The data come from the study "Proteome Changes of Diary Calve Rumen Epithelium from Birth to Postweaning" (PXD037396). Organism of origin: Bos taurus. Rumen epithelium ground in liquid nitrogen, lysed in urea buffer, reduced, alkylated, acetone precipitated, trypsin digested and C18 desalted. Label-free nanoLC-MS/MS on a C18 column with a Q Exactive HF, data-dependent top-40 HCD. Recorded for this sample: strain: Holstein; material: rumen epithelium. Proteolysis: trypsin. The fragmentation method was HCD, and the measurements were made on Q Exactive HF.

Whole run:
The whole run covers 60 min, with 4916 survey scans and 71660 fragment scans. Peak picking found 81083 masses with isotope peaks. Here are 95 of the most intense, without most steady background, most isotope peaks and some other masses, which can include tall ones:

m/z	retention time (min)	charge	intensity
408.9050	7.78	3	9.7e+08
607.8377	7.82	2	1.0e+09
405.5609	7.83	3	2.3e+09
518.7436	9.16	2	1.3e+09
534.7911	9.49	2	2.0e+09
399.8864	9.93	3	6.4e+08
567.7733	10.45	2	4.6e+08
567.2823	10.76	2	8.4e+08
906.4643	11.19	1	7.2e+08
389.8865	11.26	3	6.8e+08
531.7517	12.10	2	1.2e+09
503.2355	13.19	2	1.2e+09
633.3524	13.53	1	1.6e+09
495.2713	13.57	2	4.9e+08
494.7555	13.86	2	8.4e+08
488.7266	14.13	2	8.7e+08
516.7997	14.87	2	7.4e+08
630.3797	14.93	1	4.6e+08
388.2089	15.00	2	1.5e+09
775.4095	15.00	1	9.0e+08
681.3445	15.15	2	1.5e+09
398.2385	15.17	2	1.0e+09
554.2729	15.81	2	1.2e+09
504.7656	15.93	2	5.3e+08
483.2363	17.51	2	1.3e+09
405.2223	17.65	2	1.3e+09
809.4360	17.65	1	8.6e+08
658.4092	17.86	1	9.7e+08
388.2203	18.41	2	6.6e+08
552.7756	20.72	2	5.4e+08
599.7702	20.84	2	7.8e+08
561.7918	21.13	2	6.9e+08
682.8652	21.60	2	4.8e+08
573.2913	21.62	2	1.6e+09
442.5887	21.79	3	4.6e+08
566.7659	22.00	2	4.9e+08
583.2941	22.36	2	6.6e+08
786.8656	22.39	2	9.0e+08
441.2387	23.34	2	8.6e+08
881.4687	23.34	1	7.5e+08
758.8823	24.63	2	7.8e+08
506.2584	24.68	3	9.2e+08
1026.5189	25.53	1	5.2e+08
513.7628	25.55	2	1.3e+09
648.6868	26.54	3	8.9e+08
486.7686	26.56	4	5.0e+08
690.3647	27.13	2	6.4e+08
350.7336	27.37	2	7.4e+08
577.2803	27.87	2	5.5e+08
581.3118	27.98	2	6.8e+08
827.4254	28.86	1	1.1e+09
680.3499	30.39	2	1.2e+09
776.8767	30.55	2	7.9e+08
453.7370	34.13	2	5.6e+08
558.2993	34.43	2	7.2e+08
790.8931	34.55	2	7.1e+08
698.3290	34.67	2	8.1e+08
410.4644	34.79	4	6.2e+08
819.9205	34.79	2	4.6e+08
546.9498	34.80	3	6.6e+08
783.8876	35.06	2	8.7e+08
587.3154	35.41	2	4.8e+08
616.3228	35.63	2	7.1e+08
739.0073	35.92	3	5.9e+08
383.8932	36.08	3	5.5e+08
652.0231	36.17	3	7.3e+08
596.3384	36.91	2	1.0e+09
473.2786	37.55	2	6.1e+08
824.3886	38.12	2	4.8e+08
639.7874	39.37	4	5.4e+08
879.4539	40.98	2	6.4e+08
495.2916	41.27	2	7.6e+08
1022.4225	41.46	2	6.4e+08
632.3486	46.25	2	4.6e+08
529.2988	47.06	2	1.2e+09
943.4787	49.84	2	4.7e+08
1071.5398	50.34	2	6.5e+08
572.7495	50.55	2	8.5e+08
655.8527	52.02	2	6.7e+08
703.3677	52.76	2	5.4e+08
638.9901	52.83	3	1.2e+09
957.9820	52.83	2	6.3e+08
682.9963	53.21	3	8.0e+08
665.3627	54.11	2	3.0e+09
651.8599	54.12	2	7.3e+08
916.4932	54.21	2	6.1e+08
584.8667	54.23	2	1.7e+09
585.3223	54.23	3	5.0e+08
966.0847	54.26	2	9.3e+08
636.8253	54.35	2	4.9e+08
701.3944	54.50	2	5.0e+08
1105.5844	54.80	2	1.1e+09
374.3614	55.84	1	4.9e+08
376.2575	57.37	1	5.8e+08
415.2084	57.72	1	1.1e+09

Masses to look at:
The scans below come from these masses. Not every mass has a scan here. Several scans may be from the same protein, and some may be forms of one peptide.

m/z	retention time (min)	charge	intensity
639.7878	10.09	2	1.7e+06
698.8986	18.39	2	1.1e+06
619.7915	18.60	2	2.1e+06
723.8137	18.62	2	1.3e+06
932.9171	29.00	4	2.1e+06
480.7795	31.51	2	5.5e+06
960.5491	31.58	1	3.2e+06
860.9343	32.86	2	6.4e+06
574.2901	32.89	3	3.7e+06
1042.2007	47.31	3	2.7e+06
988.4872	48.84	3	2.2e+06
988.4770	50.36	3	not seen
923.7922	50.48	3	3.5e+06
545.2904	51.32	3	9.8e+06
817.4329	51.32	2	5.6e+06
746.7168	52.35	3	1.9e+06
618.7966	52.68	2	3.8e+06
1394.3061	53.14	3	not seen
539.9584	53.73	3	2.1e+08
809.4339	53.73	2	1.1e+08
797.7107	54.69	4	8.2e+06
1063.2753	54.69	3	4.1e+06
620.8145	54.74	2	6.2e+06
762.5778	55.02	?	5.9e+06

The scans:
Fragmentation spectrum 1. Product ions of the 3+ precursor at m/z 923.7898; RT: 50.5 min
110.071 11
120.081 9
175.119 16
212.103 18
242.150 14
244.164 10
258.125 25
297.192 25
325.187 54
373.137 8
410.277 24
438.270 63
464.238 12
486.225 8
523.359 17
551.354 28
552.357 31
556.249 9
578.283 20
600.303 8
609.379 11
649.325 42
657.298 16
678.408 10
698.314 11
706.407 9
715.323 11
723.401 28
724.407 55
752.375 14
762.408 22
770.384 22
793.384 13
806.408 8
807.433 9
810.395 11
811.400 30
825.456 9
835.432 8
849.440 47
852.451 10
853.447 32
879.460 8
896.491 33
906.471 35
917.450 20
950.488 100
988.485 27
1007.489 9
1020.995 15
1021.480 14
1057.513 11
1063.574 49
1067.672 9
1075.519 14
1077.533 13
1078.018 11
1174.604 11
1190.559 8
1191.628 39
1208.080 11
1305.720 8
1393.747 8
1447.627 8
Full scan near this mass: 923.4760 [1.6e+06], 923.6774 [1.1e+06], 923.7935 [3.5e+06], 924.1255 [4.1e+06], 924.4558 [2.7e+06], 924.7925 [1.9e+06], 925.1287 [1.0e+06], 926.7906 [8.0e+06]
Peptide call: FAAEHTIFASN(+0.98)TSSLQITSLANSTTR (prob. 0.95)
Fragment assignments:
110.071 11 H immonium
120.081 9 F immonium
175.119 16 y_1
212.103 18 unassigned
242.150 14 int LQ
244.164 10 unassigned
258.125 25 unassigned
297.192 25 unassigned
325.187 54 unassigned
373.137 8 unassigned
410.277 24 unassigned
438.270 63 unassigned
464.238 12 unassigned
486.225 8 unassigned
523.359 17 unassigned
551.354 28 unassigned
552.357 31 unassigned
556.249 9 b_5
578.283 20 y_5
600.303 8 unassigned
609.379 11 unassigned
649.325 42 y_6
657.298 16 b_6
678.408 10 unassigned
698.314 11 unassigned
706.407 9 unassigned
715.323 11 unassigned
723.401 28 unassigned
724.407 55 unassigned
752.375 14 b_7-H2O
762.408 22 y_7
770.384 22 b_7
793.384 13 unassigned
806.408 8 unassigned
807.433 9 unassigned
810.395 11 unassigned
811.400 30 unassigned
825.456 9 unassigned
835.432 8 unassigned
849.440 47 y_8
852.451 10 unassigned
853.447 32 unassigned
879.460 8 unassigned
896.491 33 unassigned
906.471 35 unassigned
917.450 20 b_8
950.488 100 y_9
988.485 27 b_9
1007.489 9 unassigned
1020.995 15 unassigned
1021.480 14 unassigned
1057.513 11 b_10-H2O
1063.574 49 y_10
1067.672 9 unassigned
1075.519 14 b_10
1077.533 13 unassigned
1078.018 11 unassigned
1174.604 11 y_11-NH3
1190.559 8 unassigned
1191.628 39 y_11
1208.080 11 unassigned
1305.720 8 unassigned
1393.747 8 unassigned
1447.627 8 unassigned

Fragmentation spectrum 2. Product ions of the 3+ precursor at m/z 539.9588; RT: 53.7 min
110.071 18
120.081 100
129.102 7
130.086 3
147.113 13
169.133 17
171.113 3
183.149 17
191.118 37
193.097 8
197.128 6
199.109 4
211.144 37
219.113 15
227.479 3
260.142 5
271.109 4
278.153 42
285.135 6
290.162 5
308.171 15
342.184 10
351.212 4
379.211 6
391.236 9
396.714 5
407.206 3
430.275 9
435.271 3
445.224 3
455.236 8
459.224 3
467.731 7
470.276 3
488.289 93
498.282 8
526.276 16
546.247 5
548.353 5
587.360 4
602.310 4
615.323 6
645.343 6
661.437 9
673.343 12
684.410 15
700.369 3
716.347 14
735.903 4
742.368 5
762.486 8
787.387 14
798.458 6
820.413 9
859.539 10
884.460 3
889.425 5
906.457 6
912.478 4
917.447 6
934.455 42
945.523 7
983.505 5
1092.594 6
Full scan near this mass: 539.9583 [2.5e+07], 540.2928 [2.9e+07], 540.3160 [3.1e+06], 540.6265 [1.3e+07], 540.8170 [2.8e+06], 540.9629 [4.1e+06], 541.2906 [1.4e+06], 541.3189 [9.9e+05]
Peptide call: FAGLHFFNPVPLMK (prob. 0.99)
Fragment assignments:
110.071 18 H immonium
120.081 100 F immonium
129.102 7 y_1-H2O
130.086 3 y_1-NH3
147.113 13 y_1
169.133 17 int PV-CO
171.113 3 int GL
183.149 17 int PL-CO
191.118 37 a_2
193.097 8 unassigned
197.128 6 int PV
199.109 4 unassigned
211.144 37 int PL
219.113 15 b_2
227.479 3 unassigned
260.142 5 y_2-H2O
271.109 4 unassigned
278.153 42 y_2
285.135 6 int HF
290.162 5 unassigned
308.171 15 int GLH
342.184 10 int PLM
351.212 4 unassigned
379.211 6 int AGLH
391.236 9 y_3
396.714 5 unassigned
407.206 3 unassigned
430.275 9 unassigned
435.271 3 unassigned
445.224 3 unassigned
455.236 8 int GLHF
459.224 3 b_8-NH3++
467.731 7 b_8++
470.276 3 y_4-H2O
488.289 93 y_4
498.282 8 a_5
526.276 16 b_5
546.247 5 int HFFN
548.353 5 unassigned
587.360 4 y_5
602.310 4 unassigned
615.323 6 y_10++
645.343 6 unassigned
661.437 9 unassigned
673.343 12 b_6
684.410 15 y_6
700.369 3 unassigned
716.347 14 unassigned
735.903 4 y_13++
742.368 5 unassigned
762.486 8 unassigned
787.387 14 unassigned
798.458 6 y_7
820.413 9 b_7
859.539 10 unassigned
884.460 3 unassigned
889.425 5 unassigned
906.457 6 a_8
912.478 4 unassigned
917.447 6 unassigned
934.455 42 b_8
945.523 7 y_8
983.505 5 unassigned
1092.594 6 y_9

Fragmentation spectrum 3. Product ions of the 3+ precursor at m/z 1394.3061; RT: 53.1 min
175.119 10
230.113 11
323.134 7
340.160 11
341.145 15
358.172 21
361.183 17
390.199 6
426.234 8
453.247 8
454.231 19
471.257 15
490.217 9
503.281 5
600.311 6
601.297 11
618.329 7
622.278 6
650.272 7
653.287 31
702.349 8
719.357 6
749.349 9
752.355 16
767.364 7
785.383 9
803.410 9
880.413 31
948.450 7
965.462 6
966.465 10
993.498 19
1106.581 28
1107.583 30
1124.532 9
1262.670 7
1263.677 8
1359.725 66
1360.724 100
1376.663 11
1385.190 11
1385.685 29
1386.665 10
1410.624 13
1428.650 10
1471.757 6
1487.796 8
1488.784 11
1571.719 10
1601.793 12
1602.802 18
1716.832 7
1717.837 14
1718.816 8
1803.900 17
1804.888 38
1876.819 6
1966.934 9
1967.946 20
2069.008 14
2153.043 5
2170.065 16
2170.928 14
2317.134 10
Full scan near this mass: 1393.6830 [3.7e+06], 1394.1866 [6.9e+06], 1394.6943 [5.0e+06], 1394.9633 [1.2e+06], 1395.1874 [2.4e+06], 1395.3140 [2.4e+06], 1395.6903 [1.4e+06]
Peptide call: YSGDNIVYKPPGHSAPDMVYLGSMTNFDGTYNWIQDK (prob. 0.90)
Fragment assignments:
175.119 10 unassigned
230.113 11 unassigned
323.134 7 unassigned
340.160 11 unassigned
341.145 15 unassigned
358.172 21 unassigned
361.183 17 unassigned
390.199 6 y_3
426.234 8 unassigned
453.247 8 unassigned
454.231 19 unassigned
471.257 15 unassigned
490.217 9 unassigned
503.281 5 y_4
600.311 6 unassigned
601.297 11 unassigned
618.329 7 unassigned
622.278 6 unassigned
650.272 7 b_6
653.287 31 unassigned
702.349 8 unassigned
719.357 6 unassigned
749.349 9 b_7
752.355 16 unassigned
767.364 7 unassigned
785.383 9 y_6-H2O
803.410 9 y_6
880.413 31 unassigned
948.450 7 y_7-H2O
965.462 6 b_18++
966.465 10 y_7
993.498 19 unassigned
1106.581 28 unassigned
1107.583 30 unassigned
1124.532 9 y_9
1262.670 7 unassigned
1263.677 8 unassigned
1359.725 66 unassigned
1360.724 100 unassigned
1376.663 11 unassigned
1385.190 11 unassigned
1385.685 29 unassigned
1386.665 10 unassigned
1410.624 13 unassigned
1428.650 10 unassigned
1471.757 6 unassigned
1487.796 8 unassigned
1488.784 11 unassigned
1571.719 10 unassigned
1601.793 12 unassigned
1602.802 18 unassigned
1716.832 7 unassigned
1717.837 14 unassigned
1718.816 8 unassigned
1803.900 17 unassigned
1804.888 38 unassigned
1876.819 6 y_16
1966.934 9 unassigned
1967.946 20 unassigned
2069.008 14 unassigned
2153.043 5 unassigned
2170.065 16 unassigned
2170.928 14 unassigned
2317.134 10 unassigned

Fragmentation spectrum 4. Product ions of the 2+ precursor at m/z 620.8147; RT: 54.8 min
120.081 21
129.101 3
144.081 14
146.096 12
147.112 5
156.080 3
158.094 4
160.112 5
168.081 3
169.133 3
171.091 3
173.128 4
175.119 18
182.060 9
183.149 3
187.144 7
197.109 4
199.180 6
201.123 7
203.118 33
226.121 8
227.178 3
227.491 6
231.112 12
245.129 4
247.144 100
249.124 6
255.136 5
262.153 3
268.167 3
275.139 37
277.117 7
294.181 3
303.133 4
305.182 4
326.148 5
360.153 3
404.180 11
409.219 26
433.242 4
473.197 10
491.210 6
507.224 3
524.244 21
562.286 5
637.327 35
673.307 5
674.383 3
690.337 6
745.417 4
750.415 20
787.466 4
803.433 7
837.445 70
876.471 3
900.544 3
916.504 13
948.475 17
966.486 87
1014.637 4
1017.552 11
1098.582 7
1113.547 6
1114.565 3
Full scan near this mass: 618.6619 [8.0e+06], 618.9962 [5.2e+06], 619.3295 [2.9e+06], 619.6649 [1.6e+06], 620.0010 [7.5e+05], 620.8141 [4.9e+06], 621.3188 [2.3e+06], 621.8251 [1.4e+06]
Peptide call: (+26.02)-TFESLLDFSR (prob. 0.80)
Fragment assignments:
120.081 21 F immonium
129.101 3 unassigned
144.081 14 unassigned
146.096 12 unassigned
147.112 5 unassigned
156.080 3 unassigned
158.094 4 y_1-NH3
160.112 5 unassigned
168.081 3 unassigned
169.133 3 unassigned
171.091 3 unassigned
173.128 4 int SL-CO
175.119 18 y_1
182.060 9 unassigned
183.149 3 unassigned
187.144 7 unassigned
197.109 4 unassigned
199.180 6 unassigned
201.123 7 int SL
203.118 33 unassigned
226.121 8 unassigned
227.178 3 unassigned
227.491 6 unassigned
231.112 12 unassigned
245.129 4 y_2-NH3
247.144 100 a_2
249.124 6 int FE-CO
255.136 5 unassigned
262.153 3 y_2
268.167 3 unassigned
275.139 37 b_2
277.117 7 int FE
294.181 3 unassigned
303.133 4 unassigned
305.182 4 unassigned
326.148 5 unassigned
360.153 3 unassigned
404.180 11 b_3
409.219 26 y_3
433.242 4 unassigned
473.197 10 b_4-H2O
491.210 6 b_4
507.224 3 y_4-NH3
524.244 21 y_4
562.286 5 unassigned
637.327 35 y_5
673.307 5 unassigned
674.383 3 unassigned
690.337 6 unassigned
745.417 4 unassigned
750.415 20 y_6
787.466 4 unassigned
803.433 7 unassigned
837.445 70 y_7
876.471 3 unassigned
900.544 3 unassigned
916.504 13 unassigned
948.475 17 y_8-H2O
966.486 87 y_8
1014.637 4 unassigned
1017.552 11 unassigned
1098.582 7 unassigned
1113.547 6 y_9
1114.565 3 unassigned

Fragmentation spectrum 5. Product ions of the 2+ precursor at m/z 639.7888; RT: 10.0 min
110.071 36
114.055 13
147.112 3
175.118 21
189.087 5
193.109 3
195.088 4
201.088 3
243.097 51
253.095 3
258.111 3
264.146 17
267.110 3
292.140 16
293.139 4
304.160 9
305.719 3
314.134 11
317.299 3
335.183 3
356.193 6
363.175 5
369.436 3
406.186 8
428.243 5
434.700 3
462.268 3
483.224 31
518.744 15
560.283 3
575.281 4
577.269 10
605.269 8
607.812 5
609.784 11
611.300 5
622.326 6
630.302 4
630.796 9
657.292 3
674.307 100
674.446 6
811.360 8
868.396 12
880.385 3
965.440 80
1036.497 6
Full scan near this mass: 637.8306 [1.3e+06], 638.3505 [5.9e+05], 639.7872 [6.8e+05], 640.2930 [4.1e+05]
Peptide call: (+42.01)-AEAPGHPGSEER (prob. 0.99)
Fragment assignments:
110.071 36 H immonium
114.055 13 b_1
147.112 3 unassigned
175.118 21 y_1
189.087 5 unassigned
193.109 3 unassigned
195.088 4 int GH
201.088 3 int EA
243.097 51 b_2
253.095 3 unassigned
258.111 3 unassigned
264.146 17 unassigned
267.110 3 unassigned
292.140 16 int PGH
293.139 4 unassigned
304.160 9 y_2
305.719 3 unassigned
314.134 11 b_3
317.299 3 unassigned
335.183 3 unassigned
356.193 6 unassigned
363.175 5 int APGH
369.436 3 unassigned
406.186 8 y_7++
428.243 5 unassigned
434.700 3 y_8++
462.268 3 unassigned
483.224 31 y_9++
518.744 15 y_10++
560.283 3 unassigned
575.281 4 unassigned
577.269 10 a_6
605.269 8 b_6
607.812 5 unassigned
609.784 11 unassigned
611.300 5 unassigned
622.326 6 unassigned
630.302 4 unassigned
630.796 9 unassigned
657.292 3 y_6-NH3
674.307 100 y_6
674.446 6 unassigned
811.360 8 y_7
868.396 12 y_8
880.385 3 unassigned
965.440 80 y_9
1036.497 6 unassigned

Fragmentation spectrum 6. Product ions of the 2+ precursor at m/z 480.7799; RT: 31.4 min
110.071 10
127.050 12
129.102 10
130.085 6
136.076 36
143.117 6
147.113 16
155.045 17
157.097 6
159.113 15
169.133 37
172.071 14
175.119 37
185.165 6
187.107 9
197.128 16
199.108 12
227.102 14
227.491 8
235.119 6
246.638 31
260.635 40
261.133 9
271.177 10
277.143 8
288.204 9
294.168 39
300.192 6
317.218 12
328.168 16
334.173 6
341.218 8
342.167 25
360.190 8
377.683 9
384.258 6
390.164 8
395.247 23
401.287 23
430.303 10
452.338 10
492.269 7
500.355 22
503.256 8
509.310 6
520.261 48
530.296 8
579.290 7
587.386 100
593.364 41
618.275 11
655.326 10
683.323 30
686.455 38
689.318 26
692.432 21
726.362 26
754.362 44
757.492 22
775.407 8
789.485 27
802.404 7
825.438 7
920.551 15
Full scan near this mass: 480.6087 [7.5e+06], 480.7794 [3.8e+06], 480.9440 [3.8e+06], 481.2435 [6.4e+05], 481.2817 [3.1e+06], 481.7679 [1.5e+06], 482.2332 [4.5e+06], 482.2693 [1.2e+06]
Peptide call: GNPVYLGLK (prob. 0.99)
Fragment assignments:
110.071 10 unassigned
127.050 12 unassigned
129.102 10 y_1-H2O
130.085 6 y_1-NH3
136.076 36 Y immonium
143.117 6 unassigned
147.113 16 y_1
155.045 17 b_2-NH3
157.097 6 unassigned
159.113 15 unassigned
169.133 37 unassigned
172.071 14 b_2
175.119 37 unassigned
185.165 6 unassigned
187.107 9 unassigned
197.128 16 unassigned
199.108 12 unassigned
227.102 14 unassigned
227.491 8 unassigned
235.119 6 unassigned
246.638 31 unassigned
260.635 40 unassigned
261.133 9 unassigned
271.177 10 unassigned
277.143 8 unassigned
288.204 9 unassigned
294.168 39 unassigned
300.192 6 y_3-NH3
317.218 12 y_3
328.168 16 unassigned
334.173 6 unassigned
341.218 8 unassigned
342.167 25 unassigned
360.190 8 unassigned
377.683 9 unassigned
384.258 6 unassigned
390.164 8 unassigned
395.247 23 y_7++
401.287 23 unassigned
430.303 10 y_4
452.338 10 unassigned
492.269 7 unassigned
500.355 22 unassigned
503.256 8 unassigned
509.310 6 unassigned
520.261 48 unassigned
530.296 8 unassigned
579.290 7 unassigned
587.386 100 unassigned
593.364 41 y_5
618.275 11 unassigned
655.326 10 unassigned
683.323 30 unassigned
686.455 38 unassigned
689.318 26 unassigned
692.432 21 y_6
726.362 26 unassigned
754.362 44 unassigned
757.492 22 unassigned
775.407 8 unassigned
789.485 27 y_7
802.404 7 unassigned
825.438 7 unassigned
920.551 15 unassigned
Apparently also in the isolation window: RHPEYAVSVLLR (3+), giving 175.119 is y_1, 288.204 is y_2, 294.168 is b_2, 401.287 is y_3, 500.355 is y_4, 520.261 is b_4, 587.386 is y_5, 683.323 is b_5, 686.455 is y_6, 754.362 is b_6, 757.492 is y_7, 920.551 is y_8

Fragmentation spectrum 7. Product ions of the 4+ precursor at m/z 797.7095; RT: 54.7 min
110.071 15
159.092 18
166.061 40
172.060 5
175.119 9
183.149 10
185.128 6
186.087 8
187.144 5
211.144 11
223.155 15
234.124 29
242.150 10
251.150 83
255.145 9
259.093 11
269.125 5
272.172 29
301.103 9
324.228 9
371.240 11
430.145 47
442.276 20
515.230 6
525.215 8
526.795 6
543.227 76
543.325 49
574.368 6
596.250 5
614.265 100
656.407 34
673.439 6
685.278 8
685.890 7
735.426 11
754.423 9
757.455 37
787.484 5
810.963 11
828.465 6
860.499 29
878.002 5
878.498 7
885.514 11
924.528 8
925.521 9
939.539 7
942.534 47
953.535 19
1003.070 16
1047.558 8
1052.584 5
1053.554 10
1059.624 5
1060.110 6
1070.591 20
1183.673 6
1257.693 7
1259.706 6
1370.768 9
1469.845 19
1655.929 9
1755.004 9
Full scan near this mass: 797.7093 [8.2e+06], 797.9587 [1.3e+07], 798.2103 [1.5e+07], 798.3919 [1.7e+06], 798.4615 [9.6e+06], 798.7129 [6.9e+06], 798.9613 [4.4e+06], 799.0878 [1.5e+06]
Peptide call: IHPILVNIQDINHLVWVLQGQTLTAVPR (prob. 0.99)
Fragment assignments:
110.071 15 H immonium
159.092 18 W immonium
166.061 40 unassigned
172.060 5 unassigned
175.119 9 y_1
183.149 10 int PI-CO
185.128 6 unassigned
186.087 8 int QG
187.144 5 unassigned
211.144 11 int PI
223.155 15 a_2
234.124 29 unassigned
242.150 10 int IQ
251.150 83 b_2
255.145 9 y_2-NH3
259.093 11 unassigned
269.125 5 unassigned
272.172 29 y_2
301.103 9 unassigned
324.228 9 int PIL
371.240 11 y_3
430.145 47 unassigned
442.276 20 y_4
515.230 6 unassigned
525.215 8 unassigned
526.795 6 y_10-H2O++
543.227 76 unassigned
543.325 49 y_5
574.368 6 b_5
596.250 5 unassigned
614.265 100 unassigned
656.407 34 y_6
673.439 6 b_6
685.278 8 unassigned
685.890 7 b_12++
735.426 11 unassigned
754.423 9 b_13++
757.455 37 y_7
787.484 5 b_7
810.963 11 b_14++
828.465 6 unassigned
860.499 29 b_15++
878.002 5 unassigned
878.498 7 unassigned
885.514 11 y_8
924.528 8 y_9-H2O
925.521 9 unassigned
939.539 7 unassigned
942.534 47 y_9
953.535 19 b_16++
1003.070 16 b_17++
1047.558 8 unassigned
1052.584 5 y_10-H2O
1053.554 10 unassigned
1059.624 5 unassigned
1060.110 6 unassigned
1070.591 20 y_10
1183.673 6 y_11
1257.693 7 b_22-H2O++
1259.706 6 unassigned
1370.768 9 b_12
1469.845 19 unassigned
1655.929 9 unassigned
1755.004 9 unassigned

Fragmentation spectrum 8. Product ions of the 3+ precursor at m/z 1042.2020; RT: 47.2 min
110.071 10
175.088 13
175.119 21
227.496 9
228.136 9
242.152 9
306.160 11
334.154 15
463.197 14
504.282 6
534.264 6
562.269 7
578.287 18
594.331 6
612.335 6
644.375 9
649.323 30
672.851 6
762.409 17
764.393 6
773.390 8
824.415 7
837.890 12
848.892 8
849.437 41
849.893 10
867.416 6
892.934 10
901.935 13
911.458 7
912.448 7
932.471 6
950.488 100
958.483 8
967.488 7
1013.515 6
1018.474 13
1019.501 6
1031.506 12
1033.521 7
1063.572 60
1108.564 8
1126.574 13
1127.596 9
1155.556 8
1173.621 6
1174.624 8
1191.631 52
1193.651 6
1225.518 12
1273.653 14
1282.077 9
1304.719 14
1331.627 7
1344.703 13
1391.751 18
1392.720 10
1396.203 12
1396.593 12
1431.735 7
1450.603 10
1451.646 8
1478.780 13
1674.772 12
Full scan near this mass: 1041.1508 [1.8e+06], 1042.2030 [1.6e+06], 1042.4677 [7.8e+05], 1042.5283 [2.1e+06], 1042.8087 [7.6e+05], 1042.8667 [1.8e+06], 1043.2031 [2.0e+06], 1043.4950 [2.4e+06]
Relative to scan 1, the neutral mass is about 355.24 Da heavier. Recurring here: that scan's y_1, y_5, y_6, y_7, y_8, y_9, y_10 and y_11.
Peptide call: LDKFAAEHTIFASNTSSLQITSLANSTTR (prob. 0.99)
Fragment assignments:
110.071 10 H immonium
175.088 13 unassigned
175.119 21 y_1
227.496 9 unassigned
228.136 9 unassigned
242.152 9 int LQ
306.160 11 unassigned
334.154 15 unassigned
463.197 14 unassigned
504.282 6 b_4
534.264 6 unassigned
562.269 7 unassigned
578.287 18 y_5
594.331 6 unassigned
612.335 6 unassigned
644.375 9 unassigned
649.323 30 y_6
672.851 6 b_12++
762.409 17 y_7
764.393 6 b_14-H2O++
773.390 8 b_14++
824.415 7 unassigned
837.890 12 unassigned
848.892 8 unassigned
849.437 41 y_8
849.893 10 unassigned
867.416 6 b_16++
892.934 10 unassigned
901.935 13 b_17-H2O++
911.458 7 unassigned
912.448 7 b_8
932.471 6 y_9-H2O
950.488 100 y_9
958.483 8 b_18-H2O++
967.488 7 b_18++
1013.515 6 b_9
1018.474 13 unassigned
1019.501 6 unassigned
1031.506 12 b_19++
1033.521 7 unassigned
1063.572 60 y_10
1108.564 8 b_10-H2O
1126.574 13 b_10
1127.596 9 unassigned
1155.556 8 unassigned
1173.621 6 y_11-H2O
1174.624 8 y_11-NH3
1191.631 52 y_11
1193.651 6 unassigned
1225.518 12 unassigned
1273.653 14 b_11
1282.077 9 unassigned
1304.719 14 y_12
1331.627 7 unassigned
1344.703 13 b_12
1391.751 18 y_13
1392.720 10 unassigned
1396.203 12 unassigned
1396.593 12 unassigned
1431.735 7 b_13
1450.603 10 unassigned
1451.646 8 unassigned
1478.780 13 y_14
1674.772 12 unassigned

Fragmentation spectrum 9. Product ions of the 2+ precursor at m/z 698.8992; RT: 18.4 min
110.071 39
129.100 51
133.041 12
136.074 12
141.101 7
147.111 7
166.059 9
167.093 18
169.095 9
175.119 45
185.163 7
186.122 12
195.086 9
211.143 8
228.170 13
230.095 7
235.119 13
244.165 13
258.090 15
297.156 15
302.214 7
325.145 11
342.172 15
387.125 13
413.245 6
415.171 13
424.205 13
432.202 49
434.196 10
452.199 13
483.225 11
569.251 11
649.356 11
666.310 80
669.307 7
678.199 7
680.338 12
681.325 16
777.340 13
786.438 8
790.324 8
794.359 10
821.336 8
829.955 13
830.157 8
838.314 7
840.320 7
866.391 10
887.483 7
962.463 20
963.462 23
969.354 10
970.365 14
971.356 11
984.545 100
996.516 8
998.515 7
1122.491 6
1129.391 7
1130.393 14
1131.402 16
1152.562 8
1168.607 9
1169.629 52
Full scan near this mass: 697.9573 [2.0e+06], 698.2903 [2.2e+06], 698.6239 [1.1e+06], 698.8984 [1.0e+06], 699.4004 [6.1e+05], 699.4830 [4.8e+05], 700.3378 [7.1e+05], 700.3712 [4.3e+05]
Peptide call: VKGQPTLQLQER (prob. 0.99)
Fragment assignments:
110.071 39 unassigned
129.100 51 unassigned
133.041 12 unassigned
136.074 12 unassigned
141.101 7 unassigned
147.111 7 unassigned
166.059 9 unassigned
167.093 18 unassigned
169.095 9 unassigned
175.119 45 y_1
185.163 7 unassigned
186.122 12 unassigned
195.086 9 unassigned
211.143 8 b_2-NH3
228.170 13 b_2
230.095 7 unassigned
235.119 13 unassigned
244.165 13 unassigned
258.090 15 unassigned
297.156 15 unassigned
302.214 7 unassigned
325.145 11 unassigned
342.172 15 unassigned
387.125 13 unassigned
413.245 6 b_4
415.171 13 unassigned
424.205 13 unassigned
432.202 49 unassigned
434.196 10 unassigned
452.199 13 unassigned
483.225 11 unassigned
569.251 11 unassigned
649.356 11 y_11++
666.310 80 unassigned
669.307 7 unassigned
678.199 7 unassigned
680.338 12 unassigned
681.325 16 unassigned
777.340 13 unassigned
786.438 8 y_6
790.324 8 unassigned
794.359 10 unassigned
821.336 8 unassigned
829.955 13 unassigned
830.157 8 unassigned
838.314 7 unassigned
840.320 7 unassigned
866.391 10 unassigned
887.483 7 y_7
962.463 20 unassigned
963.462 23 unassigned
969.354 10 unassigned
970.365 14 unassigned
971.356 11 unassigned
984.545 100 y_8
996.516 8 unassigned
998.515 7 unassigned
1122.491 6 unassigned
1129.391 7 unassigned
1130.393 14 unassigned
1131.402 16 unassigned
1152.562 8 unassigned
1168.607 9 unassigned
1169.629 52 y_10

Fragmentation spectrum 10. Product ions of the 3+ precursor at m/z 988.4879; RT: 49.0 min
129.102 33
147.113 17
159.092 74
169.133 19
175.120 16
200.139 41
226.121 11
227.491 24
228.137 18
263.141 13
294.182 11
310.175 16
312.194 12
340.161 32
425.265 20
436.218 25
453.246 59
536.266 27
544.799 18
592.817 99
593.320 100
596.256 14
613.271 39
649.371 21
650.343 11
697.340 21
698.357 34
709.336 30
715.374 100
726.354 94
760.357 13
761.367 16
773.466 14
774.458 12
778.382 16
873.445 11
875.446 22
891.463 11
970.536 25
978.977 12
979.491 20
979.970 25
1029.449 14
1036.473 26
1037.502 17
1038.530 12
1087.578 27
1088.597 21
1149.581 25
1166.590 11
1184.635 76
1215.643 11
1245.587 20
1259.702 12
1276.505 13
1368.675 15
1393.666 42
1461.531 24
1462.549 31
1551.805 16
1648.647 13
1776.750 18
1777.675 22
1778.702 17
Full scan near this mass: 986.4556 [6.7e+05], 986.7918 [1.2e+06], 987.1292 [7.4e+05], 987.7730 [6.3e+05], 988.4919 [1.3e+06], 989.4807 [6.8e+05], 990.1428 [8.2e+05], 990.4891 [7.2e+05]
Peptide call: NIMDLYHQTEPVKPFLFYHDQNGR via the M+1 peak (prob. 0.60)
Fragment assignments:
129.102 33 unassigned
147.113 17 unassigned
159.092 74 unassigned
169.133 19 unassigned
175.120 16 y_1
200.139 41 a_2
226.121 11 unassigned
227.491 24 unassigned
228.137 18 b_2
263.141 13 unassigned
294.182 11 unassigned
310.175 16 unassigned
312.194 12 unassigned
340.161 32 unassigned
425.265 20 unassigned
436.218 25 unassigned
453.246 59 unassigned
536.266 27 unassigned
544.799 18 unassigned
592.817 99 unassigned
593.320 100 unassigned
596.256 14 unassigned
613.271 39 unassigned
649.371 21 unassigned
650.343 11 unassigned
697.340 21 y_11++
698.357 34 unassigned
709.336 30 unassigned
715.374 100 unassigned
726.354 94 unassigned
760.357 13 unassigned
761.367 16 unassigned
773.466 14 unassigned
774.458 12 unassigned
778.382 16 unassigned
873.445 11 unassigned
875.446 22 unassigned
891.463 11 unassigned
970.536 25 unassigned
978.977 12 unassigned
979.491 20 unassigned
979.970 25 unassigned
1029.449 14 unassigned
1036.473 26 y_8
1037.502 17 unassigned
1038.530 12 y_17++
1087.578 27 unassigned
1088.597 21 unassigned
1149.581 25 unassigned
1166.590 11 unassigned
1184.635 76 unassigned
1215.643 11 unassigned
1245.587 20 b_10
1259.702 12 unassigned
1276.505 13 unassigned
1368.675 15 unassigned
1393.666 42 y_11
1461.531 24 unassigned
1462.549 31 unassigned
1551.805 16 b_13-H2O
1648.647 13 unassigned
1776.750 18 unassigned
1777.675 22 unassigned
1778.702 17 unassigned

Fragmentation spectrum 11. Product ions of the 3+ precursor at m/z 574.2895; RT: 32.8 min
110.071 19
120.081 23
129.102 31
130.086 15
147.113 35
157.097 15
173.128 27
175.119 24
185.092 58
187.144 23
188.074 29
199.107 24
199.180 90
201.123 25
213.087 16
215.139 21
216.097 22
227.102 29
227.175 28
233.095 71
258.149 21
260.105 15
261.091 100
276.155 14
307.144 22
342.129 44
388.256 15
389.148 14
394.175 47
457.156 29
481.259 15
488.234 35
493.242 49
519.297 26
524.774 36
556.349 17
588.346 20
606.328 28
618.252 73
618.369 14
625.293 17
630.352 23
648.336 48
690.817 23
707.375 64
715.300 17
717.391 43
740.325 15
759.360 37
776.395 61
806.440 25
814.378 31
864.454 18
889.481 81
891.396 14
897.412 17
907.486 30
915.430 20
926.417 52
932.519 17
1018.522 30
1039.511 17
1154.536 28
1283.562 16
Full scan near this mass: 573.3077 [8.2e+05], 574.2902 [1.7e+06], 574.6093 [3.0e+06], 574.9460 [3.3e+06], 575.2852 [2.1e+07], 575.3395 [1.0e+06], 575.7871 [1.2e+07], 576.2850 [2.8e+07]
Peptide call: KDQMDPVTVTLVSC(+57.02)K (prob. 0.99)
Fragment assignments:
110.071 19 unassigned
120.081 23 unassigned
129.102 31 y_1-H2O
130.086 15 y_1-NH3
147.113 35 y_1
157.097 15 unassigned
173.128 27 unassigned
175.119 24 unassigned
185.092 58 unassigned
187.144 23 unassigned
188.074 29 unassigned
199.107 24 unassigned
199.180 90 unassigned
201.123 25 unassigned
213.087 16 unassigned
215.139 21 unassigned
216.097 22 unassigned
227.102 29 b_2-NH3
227.175 28 unassigned
233.095 71 unassigned
258.149 21 unassigned
260.105 15 unassigned
261.091 100 unassigned
276.155 14 unassigned
307.144 22 y_2
342.129 44 unassigned
388.256 15 unassigned
389.148 14 unassigned
394.175 47 y_3
457.156 29 unassigned
481.259 15 unassigned
488.234 35 unassigned
493.242 49 y_4
519.297 26 unassigned
524.774 36 unassigned
556.349 17 unassigned
588.346 20 unassigned
606.328 28 y_5
618.252 73 b_5
618.369 14 unassigned
625.293 17 unassigned
630.352 23 unassigned
648.336 48 unassigned
690.817 23 unassigned
707.375 64 y_6
715.300 17 b_6
717.391 43 unassigned
740.325 15 unassigned
759.360 37 unassigned
776.395 61 unassigned
806.440 25 y_7
814.378 31 b_7
864.454 18 unassigned
889.481 81 y_8-H2O
891.396 14 unassigned
897.412 17 b_8-H2O
907.486 30 y_8
915.430 20 b_8
926.417 52 unassigned
932.519 17 unassigned
1018.522 30 unassigned
1039.511 17 unassigned
1154.536 28 unassigned
1283.562 16 unassigned
Apparently also in the isolation window: LLDPEDISVDHPDEK (3+), giving 227.175 is b_2, 276.155 is y_2, 488.234 is y_4, 625.293 is y_5, 740.325 is y_6, 926.417 is y_8, 1154.536 is y_10

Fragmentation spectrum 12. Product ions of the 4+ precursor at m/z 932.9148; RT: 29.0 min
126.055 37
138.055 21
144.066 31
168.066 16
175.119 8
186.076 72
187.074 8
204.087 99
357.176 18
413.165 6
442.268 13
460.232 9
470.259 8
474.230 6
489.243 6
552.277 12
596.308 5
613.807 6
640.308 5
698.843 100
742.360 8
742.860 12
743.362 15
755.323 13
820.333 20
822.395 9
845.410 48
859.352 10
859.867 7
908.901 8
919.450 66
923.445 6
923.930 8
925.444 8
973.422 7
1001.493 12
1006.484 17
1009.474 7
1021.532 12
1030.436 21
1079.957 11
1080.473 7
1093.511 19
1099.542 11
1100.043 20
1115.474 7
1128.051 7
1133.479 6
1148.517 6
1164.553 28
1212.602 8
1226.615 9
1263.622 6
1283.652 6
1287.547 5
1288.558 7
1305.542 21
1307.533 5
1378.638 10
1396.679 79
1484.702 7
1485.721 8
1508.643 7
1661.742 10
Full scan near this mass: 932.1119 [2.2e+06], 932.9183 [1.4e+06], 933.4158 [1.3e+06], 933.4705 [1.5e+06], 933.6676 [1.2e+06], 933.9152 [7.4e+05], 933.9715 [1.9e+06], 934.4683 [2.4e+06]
Peptide call: EFHHGPDPTDTAPGEEVQDVASSPPESSFQK with O-linked sugar of composition HexNAc2 (+406.159 Da); the site is not settled (prob. 0.90)
Fragment assignments:
126.055 37 unassigned
138.055 21 HexNAc fragment oxonium
144.066 31 HexNAc fragment oxonium
168.066 16 HexNAc-2H2O oxonium
175.119 8 unassigned
186.076 72 HexNAc-H2O oxonium
187.074 8 unassigned
204.087 99 HexNAc oxonium
357.176 18 int EVQ
413.165 6 int PGEE
442.268 13 unassigned
460.232 9 y_8++
470.259 8 unassigned
474.230 6 unassigned
489.243 6 unassigned
552.277 12 unassigned
596.308 5 y_5
613.807 6 unassigned
640.308 5 unassigned
698.843 100 unassigned
742.360 8 unassigned
742.860 12 unassigned
743.362 15 unassigned
755.323 13 unassigned
820.333 20 b_7
822.395 9 y_7
845.410 48 unassigned
859.352 10 b_16++
859.867 7 unassigned
908.901 8 b_17++
919.450 66 y_8
923.445 6 y_17-H2O++
923.930 8 y_17-NH3++
925.444 8 unassigned
973.422 7 unassigned
1001.493 12 unassigned
1006.484 17 y_9
1009.474 7 y_19++
1021.532 12 unassigned
1030.436 21 b_19++
1079.957 11 b_20++
1080.473 7 unassigned
1093.511 19 y_10
1099.542 11 unassigned
1100.043 20 unassigned
1115.474 7 b_21++
1128.051 7 unassigned
1133.479 6 b_10
1148.517 6 unassigned
1164.553 28 y_11
1212.602 8 unassigned
1226.615 9 unassigned
1263.622 6 y_12
1283.652 6 unassigned
1287.547 5 b_12-H2O
1288.558 7 b_12-H2O 13C
1305.542 21 b_12
1307.533 5 unassigned
1378.638 10 y_13
1396.679 79 unassigned
1484.702 7 unassigned
1485.721 8 unassigned
1508.643 7 unassigned
1661.742 10 Y0++

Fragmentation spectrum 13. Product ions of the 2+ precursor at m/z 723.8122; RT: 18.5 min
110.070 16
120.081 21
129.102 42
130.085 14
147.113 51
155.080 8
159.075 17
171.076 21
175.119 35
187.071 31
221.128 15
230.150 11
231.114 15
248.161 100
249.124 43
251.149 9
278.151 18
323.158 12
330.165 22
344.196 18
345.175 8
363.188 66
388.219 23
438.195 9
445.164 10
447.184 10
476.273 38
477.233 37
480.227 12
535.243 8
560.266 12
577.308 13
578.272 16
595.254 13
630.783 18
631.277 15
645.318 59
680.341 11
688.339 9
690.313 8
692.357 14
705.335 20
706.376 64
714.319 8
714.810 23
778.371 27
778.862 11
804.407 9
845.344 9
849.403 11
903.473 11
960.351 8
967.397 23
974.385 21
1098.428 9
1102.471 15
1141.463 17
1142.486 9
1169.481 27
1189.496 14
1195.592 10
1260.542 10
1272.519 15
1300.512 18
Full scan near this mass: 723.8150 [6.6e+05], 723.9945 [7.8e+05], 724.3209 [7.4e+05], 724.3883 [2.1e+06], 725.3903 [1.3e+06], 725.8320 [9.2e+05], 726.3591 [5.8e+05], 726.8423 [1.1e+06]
Peptide call: GEASKEDIDMAMK with a sodium ion in place of a proton (+21.982 Da); the site is not settled (prob. 0.90)
Fragment assignments:
110.070 16 unassigned
120.081 21 unassigned
129.102 42 y_1-H2O
130.085 14 y_1-NH3
147.113 51 y_1
155.080 8 unassigned
159.075 17 a_2
171.076 21 unassigned
175.119 35 unassigned
187.071 31 b_2
221.128 15 unassigned
230.150 11 unassigned
231.114 15 unassigned
248.161 100 unassigned
249.124 43 unassigned
251.149 9 unassigned
278.151 18 y_2
323.158 12 unassigned
330.165 22 unassigned
344.196 18 unassigned
345.175 8 int SKE
363.188 66 unassigned
388.219 23 unassigned
438.195 9 unassigned
445.164 10 unassigned
447.184 10 unassigned
476.273 38 unassigned
477.233 37 unassigned
480.227 12 y_4
535.243 8 unassigned
560.266 12 unassigned
577.308 13 unassigned
578.272 16 unassigned
595.254 13 y_5
630.783 18 y_11++
631.277 15 unassigned
645.318 59 unassigned
680.341 11 unassigned
688.339 9 unassigned
690.313 8 unassigned
692.357 14 unassigned
705.335 20 unassigned
706.376 64 unassigned
714.319 8 unassigned
714.810 23 parent-H2O++
778.371 27 unassigned
778.862 11 unassigned
804.407 9 unassigned
845.344 9 y_7
849.403 11 unassigned
903.473 11 unassigned
960.351 8 unassigned
967.397 23 b_9
974.385 21 y_8
1098.428 9 b_10
1102.471 15 y_9
1141.463 17 unassigned
1142.486 9 unassigned
1169.481 27 b_11
1189.496 14 y_10
1195.592 10 unassigned
1260.542 10 y_11
1272.519 15 a_12
1300.512 18 b_12

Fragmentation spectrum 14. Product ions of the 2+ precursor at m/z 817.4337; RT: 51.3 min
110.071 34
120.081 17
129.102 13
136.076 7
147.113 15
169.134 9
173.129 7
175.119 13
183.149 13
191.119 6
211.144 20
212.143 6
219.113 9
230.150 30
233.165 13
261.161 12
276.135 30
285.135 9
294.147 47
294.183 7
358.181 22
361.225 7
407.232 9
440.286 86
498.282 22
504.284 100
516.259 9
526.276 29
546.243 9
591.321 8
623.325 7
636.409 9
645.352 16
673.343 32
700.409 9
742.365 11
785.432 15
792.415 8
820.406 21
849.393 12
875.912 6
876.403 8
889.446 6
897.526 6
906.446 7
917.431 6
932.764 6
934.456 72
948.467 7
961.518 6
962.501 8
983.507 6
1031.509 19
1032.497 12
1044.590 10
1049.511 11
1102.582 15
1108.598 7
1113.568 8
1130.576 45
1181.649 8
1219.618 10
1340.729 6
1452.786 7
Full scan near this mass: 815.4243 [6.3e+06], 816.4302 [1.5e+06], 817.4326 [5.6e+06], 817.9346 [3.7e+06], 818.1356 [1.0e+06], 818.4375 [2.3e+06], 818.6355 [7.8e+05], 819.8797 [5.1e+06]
Against scan 2, the neutral mass is about 16.00 Da heavier. The peaks in common include that scan's b_2, b_5, b_6, b_7, b_8 and y_1. Shifted by that mass: scan 2's y_2 to 294.147, y_3 to 407.232, y_4 to 504.284, y_6 to 700.409, y_8 to 961.518.
Peptide call: FAGLHFFNPVPLM(+15.99)K (prob. 0.99)
Fragment assignments:
110.071 34 H immonium
120.081 17 F immonium
129.102 13 y_1-H2O
136.076 7 unassigned
147.113 15 y_1
169.134 9 unassigned
173.129 7 unassigned
175.119 13 unassigned
183.149 13 int PL-CO
191.119 6 a_2
211.144 20 int PL
212.143 6 unassigned
219.113 9 b_2
230.150 30 y_2-CH4SO
233.165 13 unassigned
261.161 12 unassigned
276.135 30 b_3
285.135 9 int HF
294.147 47 y_2
294.183 7 int PVP
358.181 22 int PLM(+15.99)
361.225 7 unassigned
407.232 9 y_3
440.286 86 y_4-CH4SO
498.282 22 a_5
504.284 100 y_4
516.259 9 b_9++
526.276 29 b_5
546.243 9 int HFFN
591.321 8 unassigned
623.325 7 y_10++
636.409 9 y_6-CH4SO
645.352 16 a_6
673.343 32 b_6
700.409 9 y_6
742.365 11 unassigned
785.432 15 parent-CH4SO++
792.415 8 a_7
820.406 21 b_7
849.393 12 unassigned
875.912 6 unassigned
876.403 8 unassigned
889.446 6 unassigned
897.526 6 unassigned
906.446 7 unassigned
917.431 6 b_8-NH3
932.764 6 unassigned
934.456 72 b_8
948.467 7 unassigned
961.518 6 y_8
962.501 8 unassigned
983.507 6 unassigned
1031.509 19 b_9
1032.497 12 unassigned
1044.590 10 y_9-CH4SO
1049.511 11 unassigned
1102.582 15 a_10
1108.598 7 unassigned
1113.568 8 unassigned
1130.576 45 b_10
1181.649 8 y_10-CH4SO
1219.618 10 unassigned
1340.729 6 unassigned
1452.786 7 unassigned

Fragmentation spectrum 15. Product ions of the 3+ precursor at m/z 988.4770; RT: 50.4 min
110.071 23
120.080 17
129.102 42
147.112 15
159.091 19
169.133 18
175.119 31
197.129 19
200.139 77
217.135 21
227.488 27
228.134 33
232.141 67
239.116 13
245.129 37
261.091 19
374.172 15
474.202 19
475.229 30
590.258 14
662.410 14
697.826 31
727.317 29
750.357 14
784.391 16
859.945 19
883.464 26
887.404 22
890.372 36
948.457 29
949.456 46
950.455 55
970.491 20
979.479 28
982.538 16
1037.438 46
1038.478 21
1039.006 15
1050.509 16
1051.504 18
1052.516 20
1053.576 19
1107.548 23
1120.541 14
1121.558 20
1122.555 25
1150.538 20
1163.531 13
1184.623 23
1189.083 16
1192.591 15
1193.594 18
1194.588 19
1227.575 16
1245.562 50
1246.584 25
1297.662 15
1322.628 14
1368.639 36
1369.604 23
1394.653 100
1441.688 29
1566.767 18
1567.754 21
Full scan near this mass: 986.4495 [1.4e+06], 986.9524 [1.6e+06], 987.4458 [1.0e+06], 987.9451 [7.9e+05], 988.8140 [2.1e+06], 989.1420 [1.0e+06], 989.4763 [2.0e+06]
Peptide call: NIMDLYHQTEPVKPFLFYHDQN(+0.98)GR (prob. 0.98)
Fragment assignments:
110.071 23 H immonium
120.080 17 F immonium
129.102 42 unassigned
147.112 15 unassigned
159.091 19 unassigned
169.133 18 int PV-CO
175.119 31 y_1
197.129 19 int PV
200.139 77 a_2
217.135 21 int PF-CO
227.488 27 unassigned
228.134 33 b_2
232.141 67 y_2
239.116 13 unassigned
245.129 37 int PF
261.091 19 unassigned
374.172 15 unassigned
474.202 19 b_4
475.229 30 y_4
590.258 14 y_5
662.410 14 unassigned
697.826 31 y_11++
727.317 29 y_6
750.357 14 b_6
784.391 16 unassigned
859.945 19 y_14++
883.464 26 unassigned
887.404 22 b_7
890.372 36 y_7
948.457 29 unassigned
949.456 46 unassigned
950.455 55 unassigned
970.491 20 unassigned
979.479 28 unassigned
982.538 16 unassigned
1037.438 46 y_8
1038.478 21 unassigned
1039.006 15 y_17++
1050.509 16 unassigned
1051.504 18 unassigned
1052.516 20 unassigned
1053.576 19 unassigned
1107.548 23 y_18++
1120.541 14 unassigned
1121.558 20 unassigned
1122.555 25 unassigned
1150.538 20 y_9
1163.531 13 unassigned
1184.623 23 unassigned
1189.083 16 y_19++
1192.591 15 unassigned
1193.594 18 unassigned
1194.588 19 unassigned
1227.575 16 unassigned
1245.562 50 b_10
1246.584 25 unassigned
1297.662 15 unassigned
1322.628 14 unassigned
1368.639 36 y_22++
1369.604 23 unassigned
1394.653 100 y_11
1441.688 29 b_12
1566.767 18 unassigned
1567.754 21 unassigned

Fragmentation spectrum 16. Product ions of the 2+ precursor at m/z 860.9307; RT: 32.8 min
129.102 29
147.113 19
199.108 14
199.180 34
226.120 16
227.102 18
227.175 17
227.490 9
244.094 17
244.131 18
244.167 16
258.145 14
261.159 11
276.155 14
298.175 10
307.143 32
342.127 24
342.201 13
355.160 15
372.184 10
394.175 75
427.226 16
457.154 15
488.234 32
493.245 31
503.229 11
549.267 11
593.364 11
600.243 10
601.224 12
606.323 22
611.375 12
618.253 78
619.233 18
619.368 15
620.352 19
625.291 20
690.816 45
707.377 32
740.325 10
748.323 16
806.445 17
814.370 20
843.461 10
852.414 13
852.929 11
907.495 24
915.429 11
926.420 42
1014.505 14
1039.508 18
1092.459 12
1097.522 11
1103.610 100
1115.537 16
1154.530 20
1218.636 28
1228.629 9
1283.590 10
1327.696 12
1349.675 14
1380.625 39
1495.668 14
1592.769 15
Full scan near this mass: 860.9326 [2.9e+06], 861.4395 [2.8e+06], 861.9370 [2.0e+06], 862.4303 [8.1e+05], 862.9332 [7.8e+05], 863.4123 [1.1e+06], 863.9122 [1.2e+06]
Same neutral mass as scan 11, in a different charge state and at about the same time. Recurring here: that scan's y_1, y_2, y_3, y_4, y_5, y_6, y_7 and y_8.
Peptide call: KDQMDPVTVTLVSC(+57.02)K (prob. 0.99)
Fragment assignments:
129.102 29 y_1-H2O
147.113 19 y_1
199.108 14 unassigned
199.180 34 unassigned
226.120 16 b_2-H2O
227.102 18 b_2-NH3
227.175 17 unassigned
227.490 9 unassigned
244.094 17 int DQ
244.131 18 b_2
244.167 16 unassigned
258.145 14 unassigned
261.159 11 unassigned
276.155 14 unassigned
298.175 10 int PVT
307.143 32 y_2
342.127 24 unassigned
342.201 13 unassigned
355.160 15 b_3-NH3
372.184 10 b_3
394.175 75 y_3
427.226 16 unassigned
457.154 15 unassigned
488.234 32 unassigned
493.245 31 y_4
503.229 11 b_4
549.267 11 b_10-H2O++
593.364 11 unassigned
600.243 10 b_5-H2O
601.224 12 b_5-NH3
606.323 22 y_5
611.375 12 int PVTVTL
618.253 78 b_5
619.233 18 unassigned
619.368 15 unassigned
620.352 19 unassigned
625.291 20 unassigned
690.816 45 unassigned
707.377 32 y_6
740.325 10 unassigned
748.323 16 unassigned
806.445 17 y_7
814.370 20 b_7
843.461 10 unassigned
852.414 13 parent-NH3++
852.929 11 unassigned
907.495 24 y_8
915.429 11 b_8
926.420 42 unassigned
1014.505 14 b_9
1039.508 18 unassigned
1092.459 12 unassigned
1097.522 11 b_10-H2O
1103.610 100 y_10
1115.537 16 b_10
1154.530 20 unassigned
1218.636 28 y_11
1228.629 9 b_11
1283.590 10 unassigned
1327.696 12 b_12
1349.675 14 y_12
1380.625 39 unassigned
1495.668 14 unassigned
1592.769 15 y_14

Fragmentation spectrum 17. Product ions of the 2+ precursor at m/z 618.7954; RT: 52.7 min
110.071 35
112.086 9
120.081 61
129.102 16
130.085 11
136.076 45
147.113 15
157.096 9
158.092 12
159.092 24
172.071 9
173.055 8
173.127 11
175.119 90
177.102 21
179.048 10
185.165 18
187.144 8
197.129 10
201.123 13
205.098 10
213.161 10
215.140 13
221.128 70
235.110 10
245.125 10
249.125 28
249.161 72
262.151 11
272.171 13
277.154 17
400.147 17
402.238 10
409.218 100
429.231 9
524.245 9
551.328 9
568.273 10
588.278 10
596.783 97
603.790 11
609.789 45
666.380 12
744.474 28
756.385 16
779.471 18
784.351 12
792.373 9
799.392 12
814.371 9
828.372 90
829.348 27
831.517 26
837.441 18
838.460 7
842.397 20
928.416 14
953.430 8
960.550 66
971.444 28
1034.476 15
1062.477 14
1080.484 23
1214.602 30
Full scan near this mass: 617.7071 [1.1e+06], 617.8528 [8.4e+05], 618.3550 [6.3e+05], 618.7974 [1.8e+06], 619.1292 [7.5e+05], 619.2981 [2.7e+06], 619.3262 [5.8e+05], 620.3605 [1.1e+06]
Peptide call: TFESLLDFSR, carrying a sodium ion in place of a proton (+21.982 Da) at an undetermined site (prob. 0.90)
Fragment assignments:
110.071 35 unassigned
112.086 9 R-NH3 immonium
120.081 61 F immonium
129.102 16 unassigned
130.085 11 unassigned
136.076 45 unassigned
147.113 15 unassigned
157.096 9 unassigned
158.092 12 y_1-NH3
159.092 24 unassigned
172.071 9 unassigned
173.055 8 unassigned
173.127 11 int SL-CO
175.119 90 y_1
177.102 21 unassigned
179.048 10 unassigned
185.165 18 unassigned
187.144 8 unassigned
197.129 10 unassigned
201.123 13 int SL
205.098 10 unassigned
213.161 10 unassigned
215.140 13 unassigned
221.128 70 a_2
235.110 10 int FS
245.125 10 y_2-NH3
249.125 28 b_2
249.161 72 unassigned
262.151 11 y_2
272.171 13 unassigned
277.154 17 unassigned
400.147 17 b_3
402.238 10 unassigned
409.218 100 y_3
429.231 9 int SLLD
524.245 9 y_4
551.328 9 unassigned
568.273 10 y_9++
588.278 10 unassigned
596.783 97 unassigned
603.790 11 unassigned
609.789 45 parent-H2O++
666.380 12 unassigned
744.474 28 unassigned
756.385 16 unassigned
779.471 18 unassigned
784.351 12 unassigned
792.373 9 unassigned
799.392 12 unassigned
814.371 9 unassigned
828.372 90 b_7
829.348 27 unassigned
831.517 26 unassigned
837.441 18 y_7
838.460 7 unassigned
842.397 20 unassigned
928.416 14 unassigned
953.430 8 unassigned
960.550 66 unassigned
971.444 28 y_8-NH3
1034.476 15 a_9
1062.477 14 b_9
1080.484 23 unassigned
1214.602 30 unassigned

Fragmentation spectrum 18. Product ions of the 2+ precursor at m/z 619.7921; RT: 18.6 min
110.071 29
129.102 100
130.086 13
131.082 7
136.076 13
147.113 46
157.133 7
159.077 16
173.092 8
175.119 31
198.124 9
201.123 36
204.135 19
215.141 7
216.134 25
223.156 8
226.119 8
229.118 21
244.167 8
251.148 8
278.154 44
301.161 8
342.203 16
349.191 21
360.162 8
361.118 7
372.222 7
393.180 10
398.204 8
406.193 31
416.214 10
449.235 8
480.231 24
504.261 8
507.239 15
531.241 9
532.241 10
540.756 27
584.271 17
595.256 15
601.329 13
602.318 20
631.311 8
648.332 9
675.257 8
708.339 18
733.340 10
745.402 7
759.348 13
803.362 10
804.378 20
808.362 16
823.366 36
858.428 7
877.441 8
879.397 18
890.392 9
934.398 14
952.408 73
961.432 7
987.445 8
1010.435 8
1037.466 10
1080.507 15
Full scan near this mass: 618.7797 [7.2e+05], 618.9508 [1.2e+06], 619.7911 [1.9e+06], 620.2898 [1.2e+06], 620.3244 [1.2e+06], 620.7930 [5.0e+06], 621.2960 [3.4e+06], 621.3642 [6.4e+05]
Against scan 13, the neutral mass is about 208.04 Da lighter. The two peak together, so the shorter may have broken off the longer in the ion source. The peaks in common include that scan's y_1, y_2, y_4 and y_5. Moved by the same mass: scan 13's b_9 to 759.348 (b_7 here), b_10 to 890.392 (b_8 here), b_11 to 961.432 (b_9 here).
Peptide call: ASKEDIDMAMK (prob. 0.99)
Fragment assignments:
110.071 29 unassigned
129.102 100 y_1-H2O
130.086 13 y_1-NH3
131.082 7 a_2
136.076 13 unassigned
147.113 46 y_1
157.133 7 unassigned
159.077 16 b_2
173.092 8 unassigned
175.119 31 unassigned
198.124 9 int SK-H2O
201.123 36 int DI-CO
204.135 19 unassigned
215.141 7 unassigned
216.134 25 int SK
223.156 8 unassigned
226.119 8 unassigned
229.118 21 int DI
244.167 8 unassigned
251.148 8 unassigned
278.154 44 y_2
301.161 8 unassigned
342.203 16 unassigned
349.191 21 y_3
360.162 8 unassigned
361.118 7 unassigned
372.222 7 unassigned
393.180 10 unassigned
398.204 8 b_4-H2O
406.193 31 unassigned
416.214 10 b_4
449.235 8 unassigned
480.231 24 y_4
504.261 8 unassigned
507.239 15 unassigned
531.241 9 b_5
532.241 10 y_9-NH3++
540.756 27 y_9++
584.271 17 y_10++
595.256 15 y_5
601.329 13 unassigned
602.318 20 unassigned
631.311 8 unassigned
648.332 9 unassigned
675.257 8 unassigned
708.339 18 y_6
733.340 10 unassigned
745.402 7 unassigned
759.348 13 b_7
803.362 10 unassigned
804.378 20 unassigned
808.362 16 unassigned
823.366 36 y_7
858.428 7 unassigned
877.441 8 unassigned
879.397 18 unassigned
890.392 9 b_8
934.398 14 y_8-H2O
952.408 73 y_8
961.432 7 b_9
987.445 8 unassigned
1010.435 8 unassigned
1037.466 10 unassigned
1080.507 15 y_9

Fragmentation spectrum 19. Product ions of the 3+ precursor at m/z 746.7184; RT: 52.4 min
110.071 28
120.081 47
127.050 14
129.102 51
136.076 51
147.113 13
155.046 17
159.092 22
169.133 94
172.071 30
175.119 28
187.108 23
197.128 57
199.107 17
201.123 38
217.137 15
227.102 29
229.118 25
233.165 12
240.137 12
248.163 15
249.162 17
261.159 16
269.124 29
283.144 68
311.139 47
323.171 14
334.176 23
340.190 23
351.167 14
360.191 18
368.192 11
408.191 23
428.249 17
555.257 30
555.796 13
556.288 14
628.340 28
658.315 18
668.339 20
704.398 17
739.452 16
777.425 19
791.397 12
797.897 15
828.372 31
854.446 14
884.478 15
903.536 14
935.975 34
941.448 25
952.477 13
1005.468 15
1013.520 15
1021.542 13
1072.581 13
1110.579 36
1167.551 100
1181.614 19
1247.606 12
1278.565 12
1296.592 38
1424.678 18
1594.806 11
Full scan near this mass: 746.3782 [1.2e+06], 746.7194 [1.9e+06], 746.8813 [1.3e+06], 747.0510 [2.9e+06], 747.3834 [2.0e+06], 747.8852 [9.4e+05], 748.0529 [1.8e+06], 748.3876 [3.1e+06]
Compared with scan 6, the neutral mass is about 1277.59 Da heavier. Shared peaks include scan 6's b_2 and y_1. Shifted by that mass: that scan's y_3 to 1594.806 (y_13 here).
Peptide call: GNPVYLGLKEPELC(+57.02)LFC(+57.02)TK (prob. 0.99)
Fragment assignments:
110.071 28 unassigned
120.081 47 F immonium
127.050 14 unassigned
129.102 51 y_1-H2O
136.076 51 Y immonium
147.113 13 y_1
155.046 17 b_2-NH3
159.092 22 unassigned
169.133 94 unassigned
172.071 30 b_2
175.119 28 unassigned
187.108 23 unassigned
197.128 57 unassigned
199.107 17 unassigned
201.123 38 unassigned
217.137 15 unassigned
227.102 29 unassigned
229.118 25 unassigned
233.165 12 unassigned
240.137 12 unassigned
248.163 15 y_2
249.162 17 unassigned
261.159 16 unassigned
269.124 29 b_3
283.144 68 unassigned
311.139 47 unassigned
323.171 14 unassigned
334.176 23 int YLG
340.190 23 unassigned
351.167 14 b_4-NH3
360.191 18 int PVY
368.192 11 b_4
408.191 23 y_3
428.249 17 int GLKE
555.257 30 y_4
555.796 13 unassigned
556.288 14 unassigned
628.340 28 unassigned
658.315 18 unassigned
668.339 20 y_5
704.398 17 unassigned
739.452 16 unassigned
777.425 19 unassigned
791.397 12 unassigned
797.897 15 y_13++
828.372 31 y_6
854.446 14 y_14++
884.478 15 unassigned
903.536 14 unassigned
935.975 34 y_15++
941.448 25 y_7
952.477 13 unassigned
1005.468 15 unassigned
1013.520 15 unassigned
1021.542 13 unassigned
1072.581 13 unassigned
1110.579 36 unassigned
1167.551 100 y_9
1181.614 19 unassigned
1247.606 12 unassigned
1278.565 12 y_10-H2O
1296.592 38 y_10
1424.678 18 y_11
1594.806 11 y_13

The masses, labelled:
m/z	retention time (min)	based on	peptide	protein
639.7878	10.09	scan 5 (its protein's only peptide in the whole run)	(+42.01)-AEAPGHPGSEER	LSP1 (rests on one peptide)
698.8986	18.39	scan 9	VKGQPTLQLQER	IL36A
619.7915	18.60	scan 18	ASKEDIDMAMK	HADH
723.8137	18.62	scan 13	GEASKEDIDMAMK, carrying a sodium ion in place of a proton (+21.982 Da) at an undetermined site	HADH
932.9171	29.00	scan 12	EFHHGPDPTDTAPGEEVQDVASSPPESSFQK and O-linked sugar of composition HexNAc2 (+406.159 Da), position not fixed by the fragments	ERP44
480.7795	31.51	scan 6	GNPVYLGLK	IL36A
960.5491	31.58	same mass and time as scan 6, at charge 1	GNPVYLGLK	IL36A
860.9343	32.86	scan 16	KDQMDPVTVTLVSC(+57.02)K	IL36A
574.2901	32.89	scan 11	KDQMDPVTVTLVSC(+57.02)K	IL36A
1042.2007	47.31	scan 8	LDKFAAEHTIFASNTSSLQITSLANSTTR	HADH
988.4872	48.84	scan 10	NIMDLYHQTEPVKPFLFYHDQNGR via the M+1 peak (uncertain)	IL36A, if the peptide is right
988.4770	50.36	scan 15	NIMDLYHQTEPVKPFLFYHDQN(+0.98)GR	IL36A
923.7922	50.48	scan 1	FAAEHTIFASN(+0.98)TSSLQITSLANSTTR	HADH
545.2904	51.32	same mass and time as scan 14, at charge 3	FAGLHFFNPVPLM(+15.99)K	HADH
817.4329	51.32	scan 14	FAGLHFFNPVPLM(+15.99)K	HADH
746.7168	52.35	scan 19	GNPVYLGLKEPELC(+57.02)LFC(+57.02)TK	IL36A
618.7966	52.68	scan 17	TFESLLDFSR plus a sodium ion in place of a proton (+21.982 Da), site not determined	HADH
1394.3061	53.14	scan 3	YSGDNIVYKPPGHSAPDMVYLGSMTNFDGTYNWIQDK	ERP44
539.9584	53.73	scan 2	FAGLHFFNPVPLMK	HADH
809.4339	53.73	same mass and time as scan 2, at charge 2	FAGLHFFNPVPLMK	HADH
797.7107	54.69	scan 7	IHPILVNIQDINHLVWVLQGQTLTAVPR	IL36A
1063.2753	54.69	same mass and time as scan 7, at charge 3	IHPILVNIQDINHLVWVLQGQTLTAVPR	IL36A
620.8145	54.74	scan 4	(+26.02)-TFESLLDFSR (uncertain)	HADH, if the peptide is right
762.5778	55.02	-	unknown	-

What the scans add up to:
- Scans 1, 2, 8, 13, 14, 17 and 18: 6 peptides of Hydroxyacyl-coenzyme A dehydrogenase, mitochondrial (HADH, F1N338). These scans cover residues 134-162, 166-179, 193-202 and 237-249 of its 314 residues. Scan 4 may belong here too.
- Scans 3 and 12: 2 peptides of Endoplasmic reticulum resident protein 44 (ERP44, Q3T0L2). These scans cover residues 204-240 and 359-389 of its 406 residues.
- Scans 6, 7, 9, 11, 15, 16 and 19: 6 peptides of Interleukin-1 (IL36A, A0AAA9TVE5). These scans cover residues 27-69 and 79-133 of its 178 residues. Scan 10 may belong here too.